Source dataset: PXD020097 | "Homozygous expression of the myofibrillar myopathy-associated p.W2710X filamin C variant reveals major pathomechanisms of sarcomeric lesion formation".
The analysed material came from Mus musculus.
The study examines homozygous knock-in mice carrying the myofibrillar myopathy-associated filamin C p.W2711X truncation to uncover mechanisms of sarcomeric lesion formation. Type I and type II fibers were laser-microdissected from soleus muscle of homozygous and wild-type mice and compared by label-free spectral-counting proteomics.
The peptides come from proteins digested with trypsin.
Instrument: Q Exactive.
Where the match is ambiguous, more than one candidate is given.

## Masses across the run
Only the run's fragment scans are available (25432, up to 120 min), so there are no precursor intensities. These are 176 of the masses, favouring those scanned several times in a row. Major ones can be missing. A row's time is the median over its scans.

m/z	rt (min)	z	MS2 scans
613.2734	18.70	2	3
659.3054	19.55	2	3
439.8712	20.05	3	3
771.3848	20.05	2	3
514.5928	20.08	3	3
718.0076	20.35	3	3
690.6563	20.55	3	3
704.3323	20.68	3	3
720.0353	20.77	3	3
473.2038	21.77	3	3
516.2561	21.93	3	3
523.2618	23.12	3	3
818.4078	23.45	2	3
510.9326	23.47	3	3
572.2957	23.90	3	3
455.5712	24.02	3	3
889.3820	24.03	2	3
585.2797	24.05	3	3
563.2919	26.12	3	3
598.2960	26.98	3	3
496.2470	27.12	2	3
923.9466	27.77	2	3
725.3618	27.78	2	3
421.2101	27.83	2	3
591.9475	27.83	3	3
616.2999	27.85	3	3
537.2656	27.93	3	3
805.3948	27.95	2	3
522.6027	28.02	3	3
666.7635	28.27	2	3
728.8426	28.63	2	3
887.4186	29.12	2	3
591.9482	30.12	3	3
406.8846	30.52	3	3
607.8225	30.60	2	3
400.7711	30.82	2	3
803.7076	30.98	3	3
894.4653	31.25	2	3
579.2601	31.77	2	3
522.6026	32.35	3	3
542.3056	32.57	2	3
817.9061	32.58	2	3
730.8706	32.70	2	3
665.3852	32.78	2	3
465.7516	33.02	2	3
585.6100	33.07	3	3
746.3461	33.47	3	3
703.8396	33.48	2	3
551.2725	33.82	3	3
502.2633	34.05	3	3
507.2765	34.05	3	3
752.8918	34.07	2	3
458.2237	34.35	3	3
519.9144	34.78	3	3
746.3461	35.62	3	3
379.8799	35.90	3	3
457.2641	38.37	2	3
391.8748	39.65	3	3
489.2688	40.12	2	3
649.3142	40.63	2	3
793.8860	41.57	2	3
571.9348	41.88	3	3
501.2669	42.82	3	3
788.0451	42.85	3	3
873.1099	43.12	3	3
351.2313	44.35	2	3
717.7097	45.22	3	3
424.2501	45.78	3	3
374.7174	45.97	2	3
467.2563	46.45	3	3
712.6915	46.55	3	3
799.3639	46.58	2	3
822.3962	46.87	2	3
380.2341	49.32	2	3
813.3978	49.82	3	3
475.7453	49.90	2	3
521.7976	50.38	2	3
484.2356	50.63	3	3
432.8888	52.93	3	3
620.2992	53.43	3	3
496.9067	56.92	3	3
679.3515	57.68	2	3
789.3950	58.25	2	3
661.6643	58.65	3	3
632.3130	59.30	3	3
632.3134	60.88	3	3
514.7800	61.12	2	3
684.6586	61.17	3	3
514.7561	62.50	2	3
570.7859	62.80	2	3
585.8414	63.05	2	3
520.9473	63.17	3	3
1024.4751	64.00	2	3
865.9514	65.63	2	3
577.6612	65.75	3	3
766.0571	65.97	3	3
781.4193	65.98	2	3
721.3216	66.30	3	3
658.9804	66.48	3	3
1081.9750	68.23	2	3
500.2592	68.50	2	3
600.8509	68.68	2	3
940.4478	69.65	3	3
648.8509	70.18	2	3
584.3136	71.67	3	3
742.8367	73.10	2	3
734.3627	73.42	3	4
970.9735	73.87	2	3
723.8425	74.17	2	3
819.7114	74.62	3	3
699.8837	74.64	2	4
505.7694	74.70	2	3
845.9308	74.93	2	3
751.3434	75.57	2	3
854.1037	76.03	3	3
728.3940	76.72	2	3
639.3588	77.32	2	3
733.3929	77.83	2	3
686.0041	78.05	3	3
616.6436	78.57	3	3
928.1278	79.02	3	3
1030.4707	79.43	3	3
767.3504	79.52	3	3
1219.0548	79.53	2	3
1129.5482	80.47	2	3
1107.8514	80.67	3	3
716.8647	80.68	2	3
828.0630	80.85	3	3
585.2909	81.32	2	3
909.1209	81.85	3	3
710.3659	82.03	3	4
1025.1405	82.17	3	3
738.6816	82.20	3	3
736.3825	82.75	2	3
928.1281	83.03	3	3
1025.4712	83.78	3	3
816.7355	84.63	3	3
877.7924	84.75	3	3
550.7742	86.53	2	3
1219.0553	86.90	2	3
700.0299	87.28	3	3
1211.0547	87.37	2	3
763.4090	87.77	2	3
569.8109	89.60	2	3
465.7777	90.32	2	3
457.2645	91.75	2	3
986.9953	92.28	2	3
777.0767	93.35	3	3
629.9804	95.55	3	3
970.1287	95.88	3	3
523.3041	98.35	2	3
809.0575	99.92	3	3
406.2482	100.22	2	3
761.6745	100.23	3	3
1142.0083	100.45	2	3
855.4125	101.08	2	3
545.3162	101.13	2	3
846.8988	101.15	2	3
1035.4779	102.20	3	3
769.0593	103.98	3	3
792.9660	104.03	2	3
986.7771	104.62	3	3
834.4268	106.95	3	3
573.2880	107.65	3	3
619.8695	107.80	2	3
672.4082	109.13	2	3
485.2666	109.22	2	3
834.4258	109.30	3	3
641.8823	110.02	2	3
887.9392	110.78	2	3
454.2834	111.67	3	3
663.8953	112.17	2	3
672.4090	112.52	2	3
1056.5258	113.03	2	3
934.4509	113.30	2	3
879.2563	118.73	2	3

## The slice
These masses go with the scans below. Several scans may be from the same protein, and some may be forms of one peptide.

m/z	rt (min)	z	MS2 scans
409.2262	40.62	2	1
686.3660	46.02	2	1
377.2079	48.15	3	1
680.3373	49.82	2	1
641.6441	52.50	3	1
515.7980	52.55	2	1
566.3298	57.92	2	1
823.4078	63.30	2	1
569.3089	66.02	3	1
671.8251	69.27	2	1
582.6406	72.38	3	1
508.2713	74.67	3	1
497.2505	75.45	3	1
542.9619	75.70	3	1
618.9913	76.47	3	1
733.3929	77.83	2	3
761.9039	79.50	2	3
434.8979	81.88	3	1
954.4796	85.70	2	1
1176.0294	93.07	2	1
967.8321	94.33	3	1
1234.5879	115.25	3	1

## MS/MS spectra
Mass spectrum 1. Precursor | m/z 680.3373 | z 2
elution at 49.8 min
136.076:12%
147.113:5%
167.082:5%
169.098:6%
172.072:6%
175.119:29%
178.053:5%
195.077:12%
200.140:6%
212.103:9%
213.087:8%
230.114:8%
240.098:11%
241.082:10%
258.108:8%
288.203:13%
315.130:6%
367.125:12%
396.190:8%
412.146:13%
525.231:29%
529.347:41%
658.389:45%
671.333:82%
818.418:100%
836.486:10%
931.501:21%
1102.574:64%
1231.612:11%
Proposed sequence: QEGNLC(+57.02)ELQIR (confidence 99%)
Source protein: Obscurin (Obscn, A2AAJ9)
Annotated peaks:
136.076:12% = ?
147.113:5% = ?
167.082:5% = ?
169.098:6% = ?
172.072:6% = int(GN)
175.119:29% = y1
178.053:5% = ?
195.077:12% = ?
200.140:6% = ?
212.103:9% = ?
213.087:8% = ?
230.114:8% = a2
240.098:11% = b2-H2O
241.082:10% = b2-NH3
258.108:8% = b2
288.203:13% = y2
315.130:6% = b3
367.125:12% = ?
396.190:8% = ?
412.146:13% = b4-NH3
525.231:29% = b5-NH3
529.347:41% = y4
658.389:45% = y5
671.333:82% = precursor-H2O++
818.418:100% = y6
836.486:10% = ?
931.501:21% = y7
1102.574:64% = y9
1231.612:11% = y10

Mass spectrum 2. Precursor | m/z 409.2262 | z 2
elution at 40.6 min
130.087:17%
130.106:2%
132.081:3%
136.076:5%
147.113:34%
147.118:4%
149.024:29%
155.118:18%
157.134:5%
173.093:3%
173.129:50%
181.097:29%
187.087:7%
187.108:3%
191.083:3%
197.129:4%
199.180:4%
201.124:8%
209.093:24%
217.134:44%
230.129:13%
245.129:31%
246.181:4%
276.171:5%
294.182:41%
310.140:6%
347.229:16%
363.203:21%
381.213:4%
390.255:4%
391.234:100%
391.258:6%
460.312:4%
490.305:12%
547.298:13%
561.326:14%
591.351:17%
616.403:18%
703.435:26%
Proposed sequence: EPTVPFK (confidence 98%)
Source protein: Obscurin (Obscn, A2AAJ9)
Annotated peaks:
130.087:17% = y1-NH3
130.106:2% = ?
132.081:3% = ?
136.076:5% = ?
147.113:34% = y1
147.118:4% = ?
149.024:29% = ?
155.118:18% = ?
157.134:5% = ?
173.093:3% = ?
173.129:50% = ?
181.097:29% = ?
187.087:7% = ?
187.108:3% = ?
191.083:3% = ?
197.129:4% = ?
199.180:4% = ?
201.124:8% = ?
209.093:24% = b2-H2O
217.134:44% = ?
230.129:13% = ?
245.129:31% = ?
246.181:4% = ?
276.171:5% = y2-H2O
294.182:41% = y2
310.140:6% = b3-H2O
347.229:16% = ?
363.203:21% = ?
381.213:4% = ?
390.255:4% = ?
391.234:100% = y3
391.258:6% = ?
460.312:4% = ?
490.305:12% = y4
547.298:13% = ?
561.326:14% = ?
591.351:17% = y5
616.403:18% = ?
703.435:26% = ?

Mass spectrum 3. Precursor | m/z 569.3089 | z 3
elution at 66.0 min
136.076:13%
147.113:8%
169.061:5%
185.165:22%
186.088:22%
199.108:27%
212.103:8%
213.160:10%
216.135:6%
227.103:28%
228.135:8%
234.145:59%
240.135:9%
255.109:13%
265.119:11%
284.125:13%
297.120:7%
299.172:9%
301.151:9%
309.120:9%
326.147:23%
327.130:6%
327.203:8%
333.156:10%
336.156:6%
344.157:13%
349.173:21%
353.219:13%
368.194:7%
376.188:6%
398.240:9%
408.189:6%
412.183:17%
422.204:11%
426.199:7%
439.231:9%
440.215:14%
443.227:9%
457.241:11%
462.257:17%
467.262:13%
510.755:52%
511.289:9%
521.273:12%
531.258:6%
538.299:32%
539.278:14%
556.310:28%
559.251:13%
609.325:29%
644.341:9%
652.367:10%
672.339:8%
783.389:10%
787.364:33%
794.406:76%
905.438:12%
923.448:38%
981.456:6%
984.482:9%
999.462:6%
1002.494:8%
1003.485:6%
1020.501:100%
Proposed sequence: ILNASAIPEGQFIDSK picked at isotope +3 (confidence 99%)
Source protein: a variant or close relative of Myosin-7 (Myh7, Q91Z83)
Annotated peaks:
136.076:13% = ?
147.113:8% = y1
169.061:5% = ?
185.165:22% = ?
186.088:22% = int(NA)
199.108:27% = int(PE-CO)
212.103:8% = ?
213.160:10% = ?
216.135:6% = y2-H2O
227.103:28% = int(PE)
228.135:8% = int(LN)
234.145:59% = y2
240.135:9% = ?
255.109:13% = ?
265.119:11% = ?
284.125:13% = int(PEG)
297.120:7% = ?
299.172:9% = int(LNA)
301.151:9% = ?
309.120:9% = ?
326.147:23% = ?
327.130:6% = ?
327.203:8% = ?
333.156:10% = int(GQF)
336.156:6% = ?
344.157:13% = int(NASA)
349.173:21% = y3
353.219:13% = ?
368.194:7% = ?
376.188:6% = int(FID)
398.240:9% = ?
408.189:6% = ?
412.183:17% = int(PEGQ)
422.204:11% = ?
426.199:7% = ?
439.231:9% = ?
440.215:14% = ?
443.227:9% = ?
457.241:11% = ?
462.257:17% = y4
467.262:13% = ?
510.755:52% = y9++
511.289:9% = ?
521.273:12% = ?
531.258:6% = ?
538.299:32% = ?
539.278:14% = ?
556.310:28% = ?
559.251:13% = int(PEGQF)
609.325:29% = y5
644.341:9% = ?
652.367:10% = ?
672.339:8% = int(PEGQFI)
783.389:10% = ?
787.364:33% = ?
794.406:76% = y7
905.438:12% = y8-H2O
923.448:38% = y8
981.456:6% = ?
984.482:9% = ?
999.462:6% = ?
1002.494:8% = y9-H2O
1003.485:6% = ?
1020.501:100% = y9

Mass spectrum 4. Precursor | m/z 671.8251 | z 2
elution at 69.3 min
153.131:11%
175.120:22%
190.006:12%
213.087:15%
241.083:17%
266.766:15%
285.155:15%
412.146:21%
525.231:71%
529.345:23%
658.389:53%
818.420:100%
Relative to scan 1, this peptide measures about 17.02 Da lighter. The peaks in common include scan 1's y1, y4, y5 and y6. Moved by the same mass: that scan's b2 to 241.083.
Proposed sequence: (-17.03)-QEGNLC(+57.02)ELQIR (confidence 99%)
Source protein: Obscurin (Obscn, A2AAJ9)
Annotated peaks:
153.131:11% = ?
175.120:22% = y1
190.006:12% = ?
213.087:15% = a2
241.083:17% = b2
266.766:15% = ?
285.155:15% = int(GNL)
412.146:21% = b4
525.231:71% = b5
529.345:23% = y4
658.389:53% = y5
818.420:100% = y6

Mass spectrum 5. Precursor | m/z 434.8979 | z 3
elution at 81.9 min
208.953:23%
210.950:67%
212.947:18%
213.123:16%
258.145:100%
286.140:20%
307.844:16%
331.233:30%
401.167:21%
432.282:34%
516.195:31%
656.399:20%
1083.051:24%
Proposed sequence: (+57.02)-DIDDLELTLAK (confidence 65%)
Source protein: Myosin-7 (Myh7, Q91Z83) (or a close relative), if the peptide is right
Annotated peaks:
208.953:23% = ?
210.950:67% = ?
212.947:18% = ?
213.123:16% = ?
258.145:100% = a2
286.140:20% = b2
307.844:16% = ?
331.233:30% = y3
401.167:21% = b3
432.282:34% = y4
516.195:31% = b4
656.399:20% = y6-H2O
1083.051:24% = ?

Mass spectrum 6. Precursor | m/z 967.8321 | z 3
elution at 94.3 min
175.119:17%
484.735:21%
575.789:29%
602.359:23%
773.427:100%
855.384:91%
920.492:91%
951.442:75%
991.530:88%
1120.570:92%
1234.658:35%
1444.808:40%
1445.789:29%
Proposed sequence: M(+15.99)QGTLEDQIIQANPLLEAFGNAK(+27.99)TVR (confidence 25%); alternatively MQGTLEDQIIQANP(+15.99)LLEAFGNAK(+27.99)TVR (confidence 10%)
Source protein: a variant or close relative of Myosin-7 (Myh7, Q91Z83), if the peptide is right
Annotated peaks (best match):
175.119:17% = y1
484.735:21% = ?
575.789:29% = ?
602.359:23% = y5
773.427:100% = y7
855.384:91% = b8-CH4SO
920.492:91% = y8
951.442:75% = ?
991.530:88% = y9
1120.570:92% = y10
1234.658:35% = y22++
1444.808:40% = ?
1445.789:29% = ?

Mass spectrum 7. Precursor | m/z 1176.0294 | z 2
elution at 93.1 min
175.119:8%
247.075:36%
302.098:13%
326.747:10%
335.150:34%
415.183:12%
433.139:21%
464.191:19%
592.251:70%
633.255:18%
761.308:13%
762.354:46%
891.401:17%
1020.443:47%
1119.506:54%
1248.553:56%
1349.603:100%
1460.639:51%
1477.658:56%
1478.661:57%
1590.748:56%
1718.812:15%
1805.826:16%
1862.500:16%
Proposed sequence: MDADLSQLQTEVEEAVQEC(+57.02)R (confidence 99%)
Source protein: Myosin-7 (Myh7, Q91Z83)
Annotated peaks:
175.119:8% = y1
247.075:36% = b2
302.098:13% = int(DAD)
326.747:10% = ?
335.150:34% = y2
415.183:12% = int(DADL)
433.139:21% = b4
464.191:19% = y3
592.251:70% = y4
633.255:18% = b6
761.308:13% = b7
762.354:46% = y6
891.401:17% = y7
1020.443:47% = y8
1119.506:54% = y9
1248.553:56% = y10
1349.603:100% = y11
1460.639:51% = ?
1477.658:56% = y12
1478.661:57% = y12 M+1
1590.748:56% = y13
1718.812:15% = y14
1805.826:16% = y15
1862.500:16% = ?

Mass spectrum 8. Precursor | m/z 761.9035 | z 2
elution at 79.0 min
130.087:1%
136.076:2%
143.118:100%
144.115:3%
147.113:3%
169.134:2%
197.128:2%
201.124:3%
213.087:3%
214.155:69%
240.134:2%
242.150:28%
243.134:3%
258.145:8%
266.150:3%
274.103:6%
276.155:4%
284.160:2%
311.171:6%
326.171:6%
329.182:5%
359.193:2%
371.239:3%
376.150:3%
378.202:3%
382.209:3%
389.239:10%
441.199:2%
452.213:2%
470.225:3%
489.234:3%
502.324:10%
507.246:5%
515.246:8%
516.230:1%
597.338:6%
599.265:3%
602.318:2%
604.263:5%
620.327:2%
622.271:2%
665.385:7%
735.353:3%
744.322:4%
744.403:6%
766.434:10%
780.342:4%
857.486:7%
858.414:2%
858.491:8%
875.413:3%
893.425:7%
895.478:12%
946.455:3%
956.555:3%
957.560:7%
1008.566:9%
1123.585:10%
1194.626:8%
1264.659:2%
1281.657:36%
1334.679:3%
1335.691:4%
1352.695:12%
Proposed sequence: (+57.02)-LASADIETYLLEK (confidence 85%)
Source protein: Myosin-7 (Myh7, Q91Z83) (or a close relative)
Annotated peaks:
130.087:1% = y1-NH3
136.076:2% = immonium Y
143.118:100% = a1
144.115:3% = ?
147.113:3% = y1
169.134:2% = ?
197.128:2% = ?
201.124:3% = ?
213.087:3% = ?
214.155:69% = a2
240.134:2% = ?
242.150:28% = b2
243.134:3% = int(IE)
258.145:8% = y2-H2O
266.150:3% = ?
274.103:6% = int(SAD)
276.155:4% = y2
284.160:2% = ?
311.171:6% = b3-H2O
326.171:6% = ?
329.182:5% = b3
359.193:2% = ?
371.239:3% = ?
376.150:3% = ?
378.202:3% = int(TYL)
382.209:3% = b4-H2O
389.239:10% = y3
441.199:2% = ?
452.213:2% = ?
470.225:3% = ?
489.234:3% = ?
502.324:10% = y4
507.246:5% = int(IETY)
515.246:8% = b5
516.230:1% = ?
597.338:6% = ?
599.265:3% = ?
602.318:2% = ?
604.263:5% = ?
620.327:2% = ?
622.271:2% = ?
665.385:7% = y5
735.353:3% = ?
744.322:4% = ?
744.403:6% = ?
766.434:10% = y6
780.342:4% = ?
857.486:7% = ?
858.414:2% = b8
858.491:8% = ?
875.413:3% = ?
893.425:7% = ?
895.478:12% = y7
946.455:3% = ?
956.555:3% = ?
957.560:7% = ?
1008.566:9% = y8
1123.585:10% = y9
1194.626:8% = y10
1264.659:2% = ?
1281.657:36% = y11
1334.679:3% = y12-H2O
1335.691:4% = y12-H2O M+1
1352.695:12% = y12

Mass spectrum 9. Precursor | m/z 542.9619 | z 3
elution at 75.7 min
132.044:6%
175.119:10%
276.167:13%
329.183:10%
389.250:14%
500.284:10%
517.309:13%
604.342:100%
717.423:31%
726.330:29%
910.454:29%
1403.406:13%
Proposed sequence: (-17.03)-QLDEKEALISQLTR (confidence 99%)
Source protein: Myosin-7 (Myh7, Q91Z83)
Annotated peaks:
132.044:6% = ?
175.119:10% = y1
276.167:13% = y2
329.183:10% = int(KEA)
389.250:14% = y3
500.284:10% = y4-NH3
517.309:13% = y4
604.342:100% = y5
717.423:31% = y6
726.330:29% = b6
910.454:29% = b8
1403.406:13% = ?

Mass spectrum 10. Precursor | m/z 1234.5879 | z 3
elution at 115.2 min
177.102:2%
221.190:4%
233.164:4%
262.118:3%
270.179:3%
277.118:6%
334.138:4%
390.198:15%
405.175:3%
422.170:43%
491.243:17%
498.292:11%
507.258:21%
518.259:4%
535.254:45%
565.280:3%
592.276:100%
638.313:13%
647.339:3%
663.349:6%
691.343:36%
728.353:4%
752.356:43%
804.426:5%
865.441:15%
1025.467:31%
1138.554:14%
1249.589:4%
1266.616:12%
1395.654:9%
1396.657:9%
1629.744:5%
Proposed sequence: (-17.03)-QYFIGVLDIAGFEIFDFNSFEQLC(+57.02)INFTNEK (confidence 99%)
Source protein: Myosin-7 (Myh7, Q91Z83) (or a close relative)
Annotated peaks:
177.102:2% = ?
221.190:4% = ?
233.164:4% = ?
262.118:3% = int(FN)
270.179:3% = int(IGV)
277.118:6% = int(FE)
334.138:4% = int(GFE)
390.198:15% = y3
405.175:3% = int(FEQ)
422.170:43% = b3
491.243:17% = y4
498.292:11% = ?
507.258:21% = a4
518.259:4% = int(FEQL)
535.254:45% = b4
565.280:3% = ?
592.276:100% = b5
638.313:13% = y5
647.339:3% = ?
663.349:6% = a6
691.343:36% = b6
728.353:4% = ?
752.356:43% = y6
804.426:5% = b7
865.441:15% = y7
1025.467:31% = y8
1138.554:14% = y9
1249.589:4% = y10-NH3
1266.616:12% = y10
1395.654:9% = y11
1396.657:9% = y11 M+1
1629.744:5% = y13

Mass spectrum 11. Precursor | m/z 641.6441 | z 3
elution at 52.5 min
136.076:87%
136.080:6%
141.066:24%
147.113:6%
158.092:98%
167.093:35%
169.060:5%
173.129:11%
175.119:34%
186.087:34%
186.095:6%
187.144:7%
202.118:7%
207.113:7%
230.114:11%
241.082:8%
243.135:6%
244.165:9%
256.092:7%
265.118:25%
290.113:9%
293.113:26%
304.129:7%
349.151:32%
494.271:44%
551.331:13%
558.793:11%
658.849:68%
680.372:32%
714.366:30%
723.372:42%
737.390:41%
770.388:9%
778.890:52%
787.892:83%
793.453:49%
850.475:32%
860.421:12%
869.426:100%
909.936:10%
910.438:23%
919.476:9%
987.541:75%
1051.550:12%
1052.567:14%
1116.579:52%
Proposed sequence: NAYEESLEH(+57.02)LETFKR (confidence 65%); alternatively NAYEESLEHLE(+57.02)TFKR (confidence 10%)
Source protein: Myosin-7 (Myh7, Q91Z83) (or a close relative), if the peptide is right
Annotated peaks (best match):
136.076:87% = immonium Y
136.080:6% = ?
141.066:24% = ?
147.113:6% = ?
158.092:98% = a2
167.093:35% = ?
169.060:5% = b2-NH3
173.129:11% = ?
175.119:34% = y1
186.087:34% = b2
186.095:6% = ?
187.144:7% = ?
202.118:7% = ?
207.113:7% = ?
230.114:11% = ?
241.082:8% = ?
243.135:6% = int(LE)
244.165:9% = ?
256.092:7% = ?
265.118:25% = int(YE-CO)
290.113:9% = ?
293.113:26% = int(YE)
304.129:7% = ?
349.151:32% = b3
494.271:44% = y7++
551.331:13% = y4
558.793:11% = y8++
658.849:68% = y10++
680.372:32% = y5
714.366:30% = y11-H2O++
723.372:42% = y11++
737.390:41% = ?
770.388:9% = ?
778.890:52% = y12-H2O++
787.892:83% = y12++
793.453:49% = y6
850.475:32% = ?
860.421:12% = y13-H2O++
869.426:100% = y13++
909.936:10% = ?
910.438:23% = ?
919.476:9% = ?
987.541:75% = y7
1051.550:12% = ?
1052.567:14% = ?
1116.579:52% = y8

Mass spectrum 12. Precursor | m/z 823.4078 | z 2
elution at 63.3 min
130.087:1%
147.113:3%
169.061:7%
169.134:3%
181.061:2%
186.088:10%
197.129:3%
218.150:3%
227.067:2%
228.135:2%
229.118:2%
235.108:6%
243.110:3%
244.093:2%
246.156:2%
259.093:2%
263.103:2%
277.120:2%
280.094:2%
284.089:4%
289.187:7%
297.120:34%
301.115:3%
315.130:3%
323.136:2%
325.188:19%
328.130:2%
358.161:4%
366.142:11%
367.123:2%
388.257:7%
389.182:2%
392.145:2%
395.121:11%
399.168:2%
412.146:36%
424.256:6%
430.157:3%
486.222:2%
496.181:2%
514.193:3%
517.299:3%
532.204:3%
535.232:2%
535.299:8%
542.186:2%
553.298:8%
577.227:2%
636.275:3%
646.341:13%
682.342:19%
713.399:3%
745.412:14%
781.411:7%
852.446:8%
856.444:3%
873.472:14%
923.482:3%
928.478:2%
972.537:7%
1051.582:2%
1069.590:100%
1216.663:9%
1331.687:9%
Proposed sequence: EGQDFPVQVEEVAAK (confidence 99%)
Source protein: Obscurin (Obscn, A2AAJ9)
Annotated peaks:
130.087:1% = y1-NH3
147.113:3% = y1
169.061:7% = b2-H2O
169.134:3% = int(PV-CO)
181.061:2% = ?
186.088:10% = int(GQ)
197.129:3% = int(PV)
218.150:3% = y2
227.067:2% = ?
228.135:2% = int(VQ)
229.118:2% = int(VE)
235.108:6% = int(DF-CO)
243.110:3% = ?
244.093:2% = int(QD)
246.156:2% = ?
259.093:2% = int(EE)
263.103:2% = int(DF)
277.120:2% = ?
280.094:2% = ?
284.089:4% = ?
289.187:7% = y3
297.120:34% = b3-H2O
301.115:3% = int(GQD)
315.130:3% = b3
323.136:2% = ?
325.188:19% = int(PVQ)
328.130:2% = ?
358.161:4% = int(VEE)
366.142:11% = ?
367.123:2% = ?
388.257:7% = y4
389.182:2% = ?
392.145:2% = ?
395.121:11% = ?
399.168:2% = ?
412.146:36% = b4-H2O
424.256:6% = int(PVQV)
430.157:3% = b4
486.222:2% = int(QVEE)
496.181:2% = ?
514.193:3% = ?
517.299:3% = y5
532.204:3% = ?
535.232:2% = ?
535.299:8% = y10++
542.186:2% = ?
553.298:8% = int(PVQVE)
577.227:2% = b5
636.275:3% = ?
646.341:13% = y6
682.342:19% = int(PVQVEE)
713.399:3% = ?
745.412:14% = y7
781.411:7% = ?
852.446:8% = ?
856.444:3% = y8-NH3
873.472:14% = y8
923.482:3% = ?
928.478:2% = ?
972.537:7% = y9
1051.582:2% = y10-H2O
1069.590:100% = y10
1216.663:9% = y11
1331.687:9% = y12

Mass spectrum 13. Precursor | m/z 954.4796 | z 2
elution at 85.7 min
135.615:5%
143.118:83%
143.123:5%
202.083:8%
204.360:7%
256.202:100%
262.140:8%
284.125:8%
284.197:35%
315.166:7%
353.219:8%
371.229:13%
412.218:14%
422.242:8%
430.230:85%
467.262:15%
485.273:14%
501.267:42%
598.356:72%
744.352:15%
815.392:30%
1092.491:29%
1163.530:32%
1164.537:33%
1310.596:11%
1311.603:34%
Proposed sequence: (+57.02)-LLSNLFANYAGADAPADK (confidence 75%)
Source protein: Myosin-7 (Myh7, Q91Z83), if the peptide is right
Annotated peaks:
135.615:5% = ?
143.118:83% = a1
143.123:5% = ?
202.083:8% = int(SN)
204.360:7% = ?
256.202:100% = a2
262.140:8% = y2
284.125:8% = int(DAP)
284.197:35% = b2
315.166:7% = y3-H2O
353.219:8% = b3-H2O
371.229:13% = b3
412.218:14% = y4-H2O
422.242:8% = ?
430.230:85% = y4
467.262:15% = b4-H2O
485.273:14% = b4
501.267:42% = y5
598.356:72% = b5
744.352:15% = y8
815.392:30% = y9
1092.491:29% = y11
1163.530:32% = y12
1164.537:33% = y12 M+1
1310.596:11% = y13
1311.603:34% = ?

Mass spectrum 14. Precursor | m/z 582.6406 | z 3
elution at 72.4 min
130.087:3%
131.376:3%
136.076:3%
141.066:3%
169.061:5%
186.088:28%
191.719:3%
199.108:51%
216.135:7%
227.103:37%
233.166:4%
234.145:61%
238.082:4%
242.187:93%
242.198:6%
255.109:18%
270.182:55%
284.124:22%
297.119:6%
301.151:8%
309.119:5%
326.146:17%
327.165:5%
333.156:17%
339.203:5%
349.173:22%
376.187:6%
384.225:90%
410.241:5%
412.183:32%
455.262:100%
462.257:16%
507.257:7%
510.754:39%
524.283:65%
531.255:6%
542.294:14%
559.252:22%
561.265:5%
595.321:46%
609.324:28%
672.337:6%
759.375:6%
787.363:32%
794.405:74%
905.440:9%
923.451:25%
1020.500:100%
Proposed sequence: (+43.01)-ILNASAIPEGQFIDSK (confidence 90%)
Source protein: a variant or close relative of Myosin-7 (Myh7, Q91Z83)
Annotated peaks:
130.087:3% = y1-NH3
131.376:3% = ?
136.076:3% = ?
141.066:3% = ?
169.061:5% = ?
186.088:28% = int(NA)
191.719:3% = ?
199.108:51% = int(PE-CO)
216.135:7% = y2-H2O
227.103:37% = int(PE)
233.166:4% = ?
234.145:61% = y2
238.082:4% = ?
242.187:93% = a2
242.198:6% = ?
255.109:18% = ?
270.182:55% = b2
284.124:22% = int(PEG)
297.119:6% = ?
301.151:8% = ?
309.119:5% = ?
326.146:17% = ?
327.165:5% = ?
333.156:17% = int(GQF)
339.203:5% = ?
349.173:22% = y3
376.187:6% = int(FID)
384.225:90% = b3
410.241:5% = ?
412.183:32% = int(PEGQ)
455.262:100% = b4
462.257:16% = y4
507.257:7% = ?
510.754:39% = y9++
524.283:65% = b5-H2O
531.255:6% = ?
542.294:14% = b5
559.252:22% = int(PEGQF)
561.265:5% = ?
595.321:46% = b6-H2O
609.324:28% = y5
672.337:6% = int(PEGQFI)
759.375:6% = ?
787.363:32% = ?
794.405:74% = y7
905.440:9% = y8-H2O
923.451:25% = y8
1020.500:100% = y9

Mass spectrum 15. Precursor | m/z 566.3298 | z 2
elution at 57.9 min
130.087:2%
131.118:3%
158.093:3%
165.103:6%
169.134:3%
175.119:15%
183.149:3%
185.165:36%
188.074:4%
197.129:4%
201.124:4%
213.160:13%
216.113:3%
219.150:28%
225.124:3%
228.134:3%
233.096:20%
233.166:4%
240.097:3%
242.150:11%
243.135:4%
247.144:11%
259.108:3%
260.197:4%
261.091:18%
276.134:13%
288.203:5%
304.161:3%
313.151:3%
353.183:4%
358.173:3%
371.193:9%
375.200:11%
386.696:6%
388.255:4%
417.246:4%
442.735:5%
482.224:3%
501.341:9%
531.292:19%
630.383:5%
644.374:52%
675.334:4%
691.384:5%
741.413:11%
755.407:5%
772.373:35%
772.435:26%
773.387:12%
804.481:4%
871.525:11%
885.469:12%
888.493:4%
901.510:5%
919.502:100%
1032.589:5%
Proposed sequence: VIFQLK(+27.99)AER (confidence 90%)
Source protein: Myosin-7 (Myh7, Q91Z83) (or a close relative)
Annotated peaks:
130.087:2% = ?
131.118:3% = ?
158.093:3% = y1-NH3
165.103:6% = ?
169.134:3% = ?
175.119:15% = y1
183.149:3% = ?
185.165:36% = a2
188.074:4% = ?
197.129:4% = ?
201.124:4% = ?
213.160:13% = b2
216.113:3% = ?
219.150:28% = ?
225.124:3% = ?
228.134:3% = int(K(+27.99)A)
233.096:20% = ?
233.166:4% = ?
240.097:3% = ?
242.150:11% = int(QL)
243.135:4% = ?
247.144:11% = ?
259.108:3% = ?
260.197:4% = ?
261.091:18% = ?
276.134:13% = int(FQ)
288.203:5% = ?
304.161:3% = y2
313.151:3% = ?
353.183:4% = ?
358.173:3% = y3-NH3
371.193:9% = ?
375.200:11% = y3
386.696:6% = ?
388.255:4% = ?
417.246:4% = ?
442.735:5% = ?
482.224:3% = ?
501.341:9% = ?
531.292:19% = y4
630.383:5% = ?
644.374:52% = y5
675.334:4% = ?
691.384:5% = ?
741.413:11% = ?
755.407:5% = y6-NH3
772.373:35% = ?
772.435:26% = y6
773.387:12% = ?
804.481:4% = ?
871.525:11% = ?
885.469:12% = ?
888.493:4% = ?
901.510:5% = ?
919.502:100% = y7
1032.589:5% = y8

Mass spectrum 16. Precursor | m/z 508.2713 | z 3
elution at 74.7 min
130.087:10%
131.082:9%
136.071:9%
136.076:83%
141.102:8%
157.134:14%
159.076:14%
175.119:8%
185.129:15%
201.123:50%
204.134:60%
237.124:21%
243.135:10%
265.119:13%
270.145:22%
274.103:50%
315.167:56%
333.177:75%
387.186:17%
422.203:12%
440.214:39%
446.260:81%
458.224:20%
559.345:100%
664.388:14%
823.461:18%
Proposed sequence: LASADIETYLLEK(+57.02) (confidence 40%); alternatively LASADIETYLLE(+57.02)K (confidence 35%)
Source protein: Myosin-7 (Myh7, Q91Z83) (or a close relative), if the peptide is right
Annotated peaks (best match):
130.087:10% = ?
131.082:9% = int(AS-CO)
136.071:9% = ?
136.076:83% = immonium Y
141.102:8% = ?
157.134:14% = a2
159.076:14% = int(AS)
175.119:8% = ?
185.129:15% = b2
201.123:50% = ?
204.134:60% = y1
237.124:21% = int(TY-CO)
243.135:10% = int(IE)
265.119:13% = int(TY)
270.145:22% = ?
274.103:50% = int(SAD)
315.167:56% = y2-H2O
333.177:75% = y2
387.186:17% = int(SADI)
422.203:12% = ?
440.214:39% = b5-H2O
446.260:81% = y3
458.224:20% = b5
559.345:100% = y4
664.388:14% = ?
823.461:18% = y6

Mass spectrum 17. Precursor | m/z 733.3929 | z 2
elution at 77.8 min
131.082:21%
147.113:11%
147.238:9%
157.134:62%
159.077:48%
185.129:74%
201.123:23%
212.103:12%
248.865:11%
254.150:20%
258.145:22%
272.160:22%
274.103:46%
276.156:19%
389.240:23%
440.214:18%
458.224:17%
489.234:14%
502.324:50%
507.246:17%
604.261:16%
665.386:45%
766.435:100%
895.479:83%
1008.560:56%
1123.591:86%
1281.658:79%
Relative to scan 8, this peptide measures about 57.02 Da lighter. The peaks in common include scan 8's y3, y4, y5, y6, y7, y8, y9 and y11. Shifted by that mass: scan 8's b2 to 185.129, b3 to 272.160, b5 to 458.224.
Proposed sequence: LASADIETYLLEK (confidence 99%)
Source protein: Myosin-7 (Myh7, Q91Z83) (or a close relative)
Annotated peaks:
131.082:21% = int(AS-CO)
147.113:11% = y1
147.238:9% = ?
157.134:62% = a2
159.077:48% = int(AS)
185.129:74% = b2
201.123:23% = ?
212.103:12% = ?
248.865:11% = ?
254.150:20% = b3-H2O
258.145:22% = y2-H2O
272.160:22% = b3
274.103:46% = int(SAD)
276.156:19% = y2
389.240:23% = y3
440.214:18% = b5-H2O
458.224:17% = b5
489.234:14% = ?
502.324:50% = y4
507.246:17% = int(IETY)
604.261:16% = ?
665.386:45% = y5
766.435:100% = y6
895.479:83% = y7
1008.560:56% = y8
1123.591:86% = y9
1281.658:79% = y11

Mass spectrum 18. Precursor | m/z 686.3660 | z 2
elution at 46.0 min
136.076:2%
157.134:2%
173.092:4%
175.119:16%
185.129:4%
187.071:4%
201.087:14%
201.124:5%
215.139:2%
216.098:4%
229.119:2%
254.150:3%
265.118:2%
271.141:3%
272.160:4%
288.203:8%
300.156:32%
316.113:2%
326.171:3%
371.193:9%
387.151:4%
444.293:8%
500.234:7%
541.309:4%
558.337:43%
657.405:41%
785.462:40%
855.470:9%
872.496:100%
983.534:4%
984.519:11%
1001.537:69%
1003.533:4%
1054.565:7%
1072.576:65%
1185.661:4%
Proposed sequence: ADIAESQVNK(+27.99)LR (confidence 90%)
Source protein: Myosin-7 (Myh7, Q91Z83) (or a close relative)
Annotated peaks:
136.076:2% = ?
157.134:2% = int(IA-CO)
173.092:4% = int(AE-CO)
175.119:16% = y1
185.129:4% = int(IA)
187.071:4% = b2
201.087:14% = int(AE)
201.124:5% = int(DI-CO)
215.139:2% = ?
216.098:4% = int(SQ)
229.119:2% = int(DI)
254.150:3% = ?
265.118:2% = ?
271.141:3% = int(NK(+27.99))
272.160:4% = a3
288.203:8% = y2
300.156:32% = b3
316.113:2% = ?
326.171:3% = ?
371.193:9% = b4
387.151:4% = ?
444.293:8% = y3
500.234:7% = b5
541.309:4% = y4-NH3
558.337:43% = y4
657.405:41% = y5
785.462:40% = y6
855.470:9% = y7-NH3
872.496:100% = y7
983.534:4% = y8-H2O
984.519:11% = y8-NH3
1001.537:69% = y8
1003.533:4% = ?
1054.565:7% = y9-H2O
1072.576:65% = y9
1185.661:4% = y10

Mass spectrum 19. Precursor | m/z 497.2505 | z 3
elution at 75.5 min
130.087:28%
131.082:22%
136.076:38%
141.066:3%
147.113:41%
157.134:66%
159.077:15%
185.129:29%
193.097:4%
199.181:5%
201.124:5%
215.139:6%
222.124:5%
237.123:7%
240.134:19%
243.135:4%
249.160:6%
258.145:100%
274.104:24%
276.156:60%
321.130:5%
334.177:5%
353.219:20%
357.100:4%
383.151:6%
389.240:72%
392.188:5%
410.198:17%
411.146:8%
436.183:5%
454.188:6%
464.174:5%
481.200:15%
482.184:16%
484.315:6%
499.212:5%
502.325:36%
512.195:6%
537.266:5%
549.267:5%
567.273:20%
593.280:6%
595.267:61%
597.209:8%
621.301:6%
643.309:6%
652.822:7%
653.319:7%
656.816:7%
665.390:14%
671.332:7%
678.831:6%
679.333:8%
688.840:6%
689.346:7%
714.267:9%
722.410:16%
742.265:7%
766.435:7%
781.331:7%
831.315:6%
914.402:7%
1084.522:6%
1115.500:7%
Relative to scan 17, the neutral mass is about 23.96 Da heavier. Shared peaks include scan 17's b2, y1, y2, y3, y4, y5 and y6. Shifted by that mass: that scan's b5 to 482.184.
Proposed sequence: LASADIETYLLEK + an aluminium ion in place of three protons (+23.958 Da) (site open) (confidence 90%)
Source protein: Myosin-7 (Myh7, Q91Z83) (or a close relative)
Annotated peaks:
130.087:28% = y1-NH3
131.082:22% = int(AS-CO)
136.076:38% = immonium Y
141.066:3% = int(AS-H2O)
147.113:41% = y1
157.134:66% = a2
159.077:15% = int(AS)
185.129:29% = b2
193.097:4% = ?
199.181:5% = ?
201.124:5% = ?
215.139:6% = int(IE-CO)
222.124:5% = ?
237.123:7% = ?
240.134:19% = ?
243.135:4% = int(IE)
249.160:6% = ?
258.145:100% = y2-H2O
274.104:24% = ?
276.156:60% = y2
321.130:5% = ?
334.177:5% = ?
353.219:20% = ?
357.100:4% = ?
383.151:6% = ?
389.240:72% = y3
392.188:5% = ?
410.198:17% = ?
411.146:8% = int(SAD(+23.96)I)
436.183:5% = ?
454.188:6% = a5
464.174:5% = b5-H2O
481.200:15% = ?
482.184:16% = b5
484.315:6% = y4-H2O
499.212:5% = ?
502.325:36% = y4
512.195:6% = ?
537.266:5% = ?
549.267:5% = ?
567.273:20% = a6
593.280:6% = ?
595.267:61% = b6
597.209:8% = ?
621.301:6% = ?
643.309:6% = ?
652.822:7% = ?
653.319:7% = ?
656.816:7% = ?
665.390:14% = y5
671.332:7% = ?
678.831:6% = ?
679.333:8% = ?
688.840:6% = ?
689.346:7% = ?
714.267:9% = ?
722.410:16% = ?
742.265:7% = ?
766.435:7% = y6
781.331:7% = ?
831.315:6% = ?
914.402:7% = ?
1084.522:6% = ?
1115.500:7% = ?

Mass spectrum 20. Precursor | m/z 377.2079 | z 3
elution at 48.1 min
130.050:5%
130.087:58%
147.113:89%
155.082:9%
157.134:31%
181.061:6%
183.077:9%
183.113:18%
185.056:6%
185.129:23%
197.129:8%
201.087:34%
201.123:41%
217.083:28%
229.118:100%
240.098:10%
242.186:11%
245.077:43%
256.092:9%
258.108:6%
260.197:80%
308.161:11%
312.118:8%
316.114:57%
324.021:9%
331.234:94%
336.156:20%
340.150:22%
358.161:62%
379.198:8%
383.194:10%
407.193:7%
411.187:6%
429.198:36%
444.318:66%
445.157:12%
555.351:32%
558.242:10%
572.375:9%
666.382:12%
Proposed sequence: LDEAEQLALK (confidence 50%); alternatively LDEAEQIALK (confidence 50%)
Source protein: Myosin-7 (Myh7, Q91Z83) (or a close relative)
Annotated peaks (best match):
130.050:5% = ?
130.087:58% = y1-NH3
147.113:89% = y1
155.082:9% = ?
157.134:31% = int(LA-CO)
181.061:6% = ?
183.077:9% = int(EA-H2O)
183.113:18% = ?
185.056:6% = ?
185.129:23% = int(LA)
197.129:8% = ?
201.087:34% = int(EA)
201.123:41% = a2
217.083:28% = int(DE-CO)
229.118:100% = b2
240.098:10% = int(EQ-H2O)
242.186:11% = y2-H2O
245.077:43% = int(DE)
256.092:9% = ?
258.108:6% = int(EQ)
260.197:80% = y2
308.161:11% = ?
312.118:8% = ?
316.114:57% = int(DEA)
324.021:9% = ?
331.234:94% = y3
336.156:20% = ?
340.150:22% = b3-H2O
358.161:62% = b3
379.198:8% = ?
383.194:10% = ?
407.193:7% = ?
411.187:6% = b4-H2O
429.198:36% = b4
444.318:66% = y4
445.157:12% = int(DEAE)
555.351:32% = y5-NH3
558.242:10% = b5
572.375:9% = y5
666.382:12% = ?

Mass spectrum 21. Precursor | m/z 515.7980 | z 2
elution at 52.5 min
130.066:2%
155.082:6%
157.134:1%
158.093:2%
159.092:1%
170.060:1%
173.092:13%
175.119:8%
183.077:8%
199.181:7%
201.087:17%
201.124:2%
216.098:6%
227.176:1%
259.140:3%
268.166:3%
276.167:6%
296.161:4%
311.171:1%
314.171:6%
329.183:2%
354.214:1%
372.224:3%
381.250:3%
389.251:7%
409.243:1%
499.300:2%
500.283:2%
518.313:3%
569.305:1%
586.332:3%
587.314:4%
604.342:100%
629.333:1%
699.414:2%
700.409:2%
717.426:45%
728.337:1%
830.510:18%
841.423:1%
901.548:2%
Relative to scan 9, this peptide measures about 596.28 Da lighter. Shared peaks include that scan's y1, y2, y3, y5 and y6. Shifted by that mass: that scan's b8 to 314.171 (b3 here).
Proposed sequence: EALISQLTR (confidence 99%)
Source protein: Myosin-7 (Myh7, Q91Z83) (or a close relative)
Annotated peaks:
130.066:2% = ?
155.082:6% = ?
157.134:1% = ?
158.093:2% = y1-NH3
159.092:1% = ?
170.060:1% = ?
173.092:13% = a2
175.119:8% = y1
183.077:8% = b2-H2O
199.181:7% = int(LI-CO)
201.087:17% = b2
201.124:2% = int(IS)
216.098:6% = int(SQ)
227.176:1% = int(LI)
259.140:3% = y2-NH3
268.166:3% = ?
276.167:6% = y2
296.161:4% = b3-H2O
311.171:1% = int(ISQ-H2O)
314.171:6% = b3
329.183:2% = int(ISQ)
354.214:1% = ?
372.224:3% = y3-NH3
381.250:3% = ?
389.251:7% = y3
409.243:1% = b4-H2O
499.300:2% = y4-H2O
500.283:2% = y4-NH3
518.313:3% = ?
569.305:1% = ?
586.332:3% = y5-H2O
587.314:4% = y5-NH3
604.342:100% = y5
629.333:1% = ?
699.414:2% = y6-H2O
700.409:2% = ?
717.426:45% = y6
728.337:1% = ?
830.510:18% = y7
841.423:1% = ?
901.548:2% = y8

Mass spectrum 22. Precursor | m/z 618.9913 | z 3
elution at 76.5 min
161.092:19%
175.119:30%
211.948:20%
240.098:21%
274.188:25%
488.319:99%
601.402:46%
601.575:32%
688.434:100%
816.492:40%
Proposed sequence: TSAQFFVEEQSITIVR (confidence 90%)
Source protein: Obscurin (Obscn, A2AAJ9)
Annotated peaks:
161.092:19% = a2
175.119:30% = y1
211.948:20% = ?
240.098:21% = ?
274.188:25% = y2
488.319:99% = y4
601.402:46% = y5
601.575:32% = ?
688.434:100% = y6
816.492:40% = y7

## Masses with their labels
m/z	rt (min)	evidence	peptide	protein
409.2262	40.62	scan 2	EPTVPFK	Obscn
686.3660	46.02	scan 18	ADIAESQVNK(+27.99)LR	Myh7 (or a close relative)
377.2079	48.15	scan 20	LDEAEQLALK (I or L uncertain)	Myh7 (or a close relative)
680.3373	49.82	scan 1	QEGNLC(+57.02)ELQIR	Obscn
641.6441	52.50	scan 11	NAYEESLEH(+57.02)LETFKR (uncertain)	Myh7 (or a close relative), if the peptide is right
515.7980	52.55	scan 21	EALISQLTR	Myh7 (or a close relative)
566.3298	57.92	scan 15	VIFQLK(+27.99)AER	Myh7 (or a close relative)
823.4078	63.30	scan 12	EGQDFPVQVEEVAAK	Obscn
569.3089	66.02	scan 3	ILNASAIPEGQFIDSK picked at isotope +3	a variant or close relative of Myh7
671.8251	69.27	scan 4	(-17.03)-QEGNLC(+57.02)ELQIR	Obscn
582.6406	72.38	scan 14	(+43.01)-ILNASAIPEGQFIDSK	a variant or close relative of Myh7
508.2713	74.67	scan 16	LASADIETYLLEK(+57.02) (only a guess)	Myh7 (or a close relative), if the peptide is right
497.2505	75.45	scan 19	LASADIETYLLEK and an aluminium ion in place of three protons (+23.958 Da), position not fixed by the fragments	Myh7 (or a close relative)
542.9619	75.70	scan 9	(-17.03)-QLDEKEALISQLTR	Myh7
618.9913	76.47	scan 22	TSAQFFVEEQSITIVR	Obscn
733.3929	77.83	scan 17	LASADIETYLLEK	Myh7 (or a close relative)
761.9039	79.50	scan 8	(+57.02)-LASADIETYLLEK	Myh7 (or a close relative)
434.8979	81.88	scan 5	(+57.02)-DIDDLELTLAK (uncertain)	Myh7 (or a close relative), if the peptide is right
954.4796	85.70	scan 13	(+57.02)-LLSNLFANYAGADAPADK (uncertain)	Myh7, if the peptide is right
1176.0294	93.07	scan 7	MDADLSQLQTEVEEAVQEC(+57.02)R	Myh7
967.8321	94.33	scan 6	M(+15.99)QGTLEDQIIQANPLLEAFGNAK(+27.99)TVR (only a guess)	a variant or close relative of Myh7, if the peptide is right
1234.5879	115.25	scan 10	(-17.03)-QYFIGVLDIAGFEIFDFNSFEQLC(+57.02)INFTNEK	Myh7 (or a close relative)

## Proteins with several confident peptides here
- Scans 1, 2, 4, 12 and 22: 4 peptides of Obscurin (Obscn, A2AAJ9). These scans cover residues 328-334, 2229-2243, 2800-2815 and 4707-4717 of its 8886 residues.
- Scans 3, 7, 8, 9, 10, 14, 15, 17, 18, 19, 20 and 21: 9 peptides of Myosin-7 (Myh7, Q91Z83) or of its close relatives. Scans 5, 6, 11, 13 and 16 may belong here too.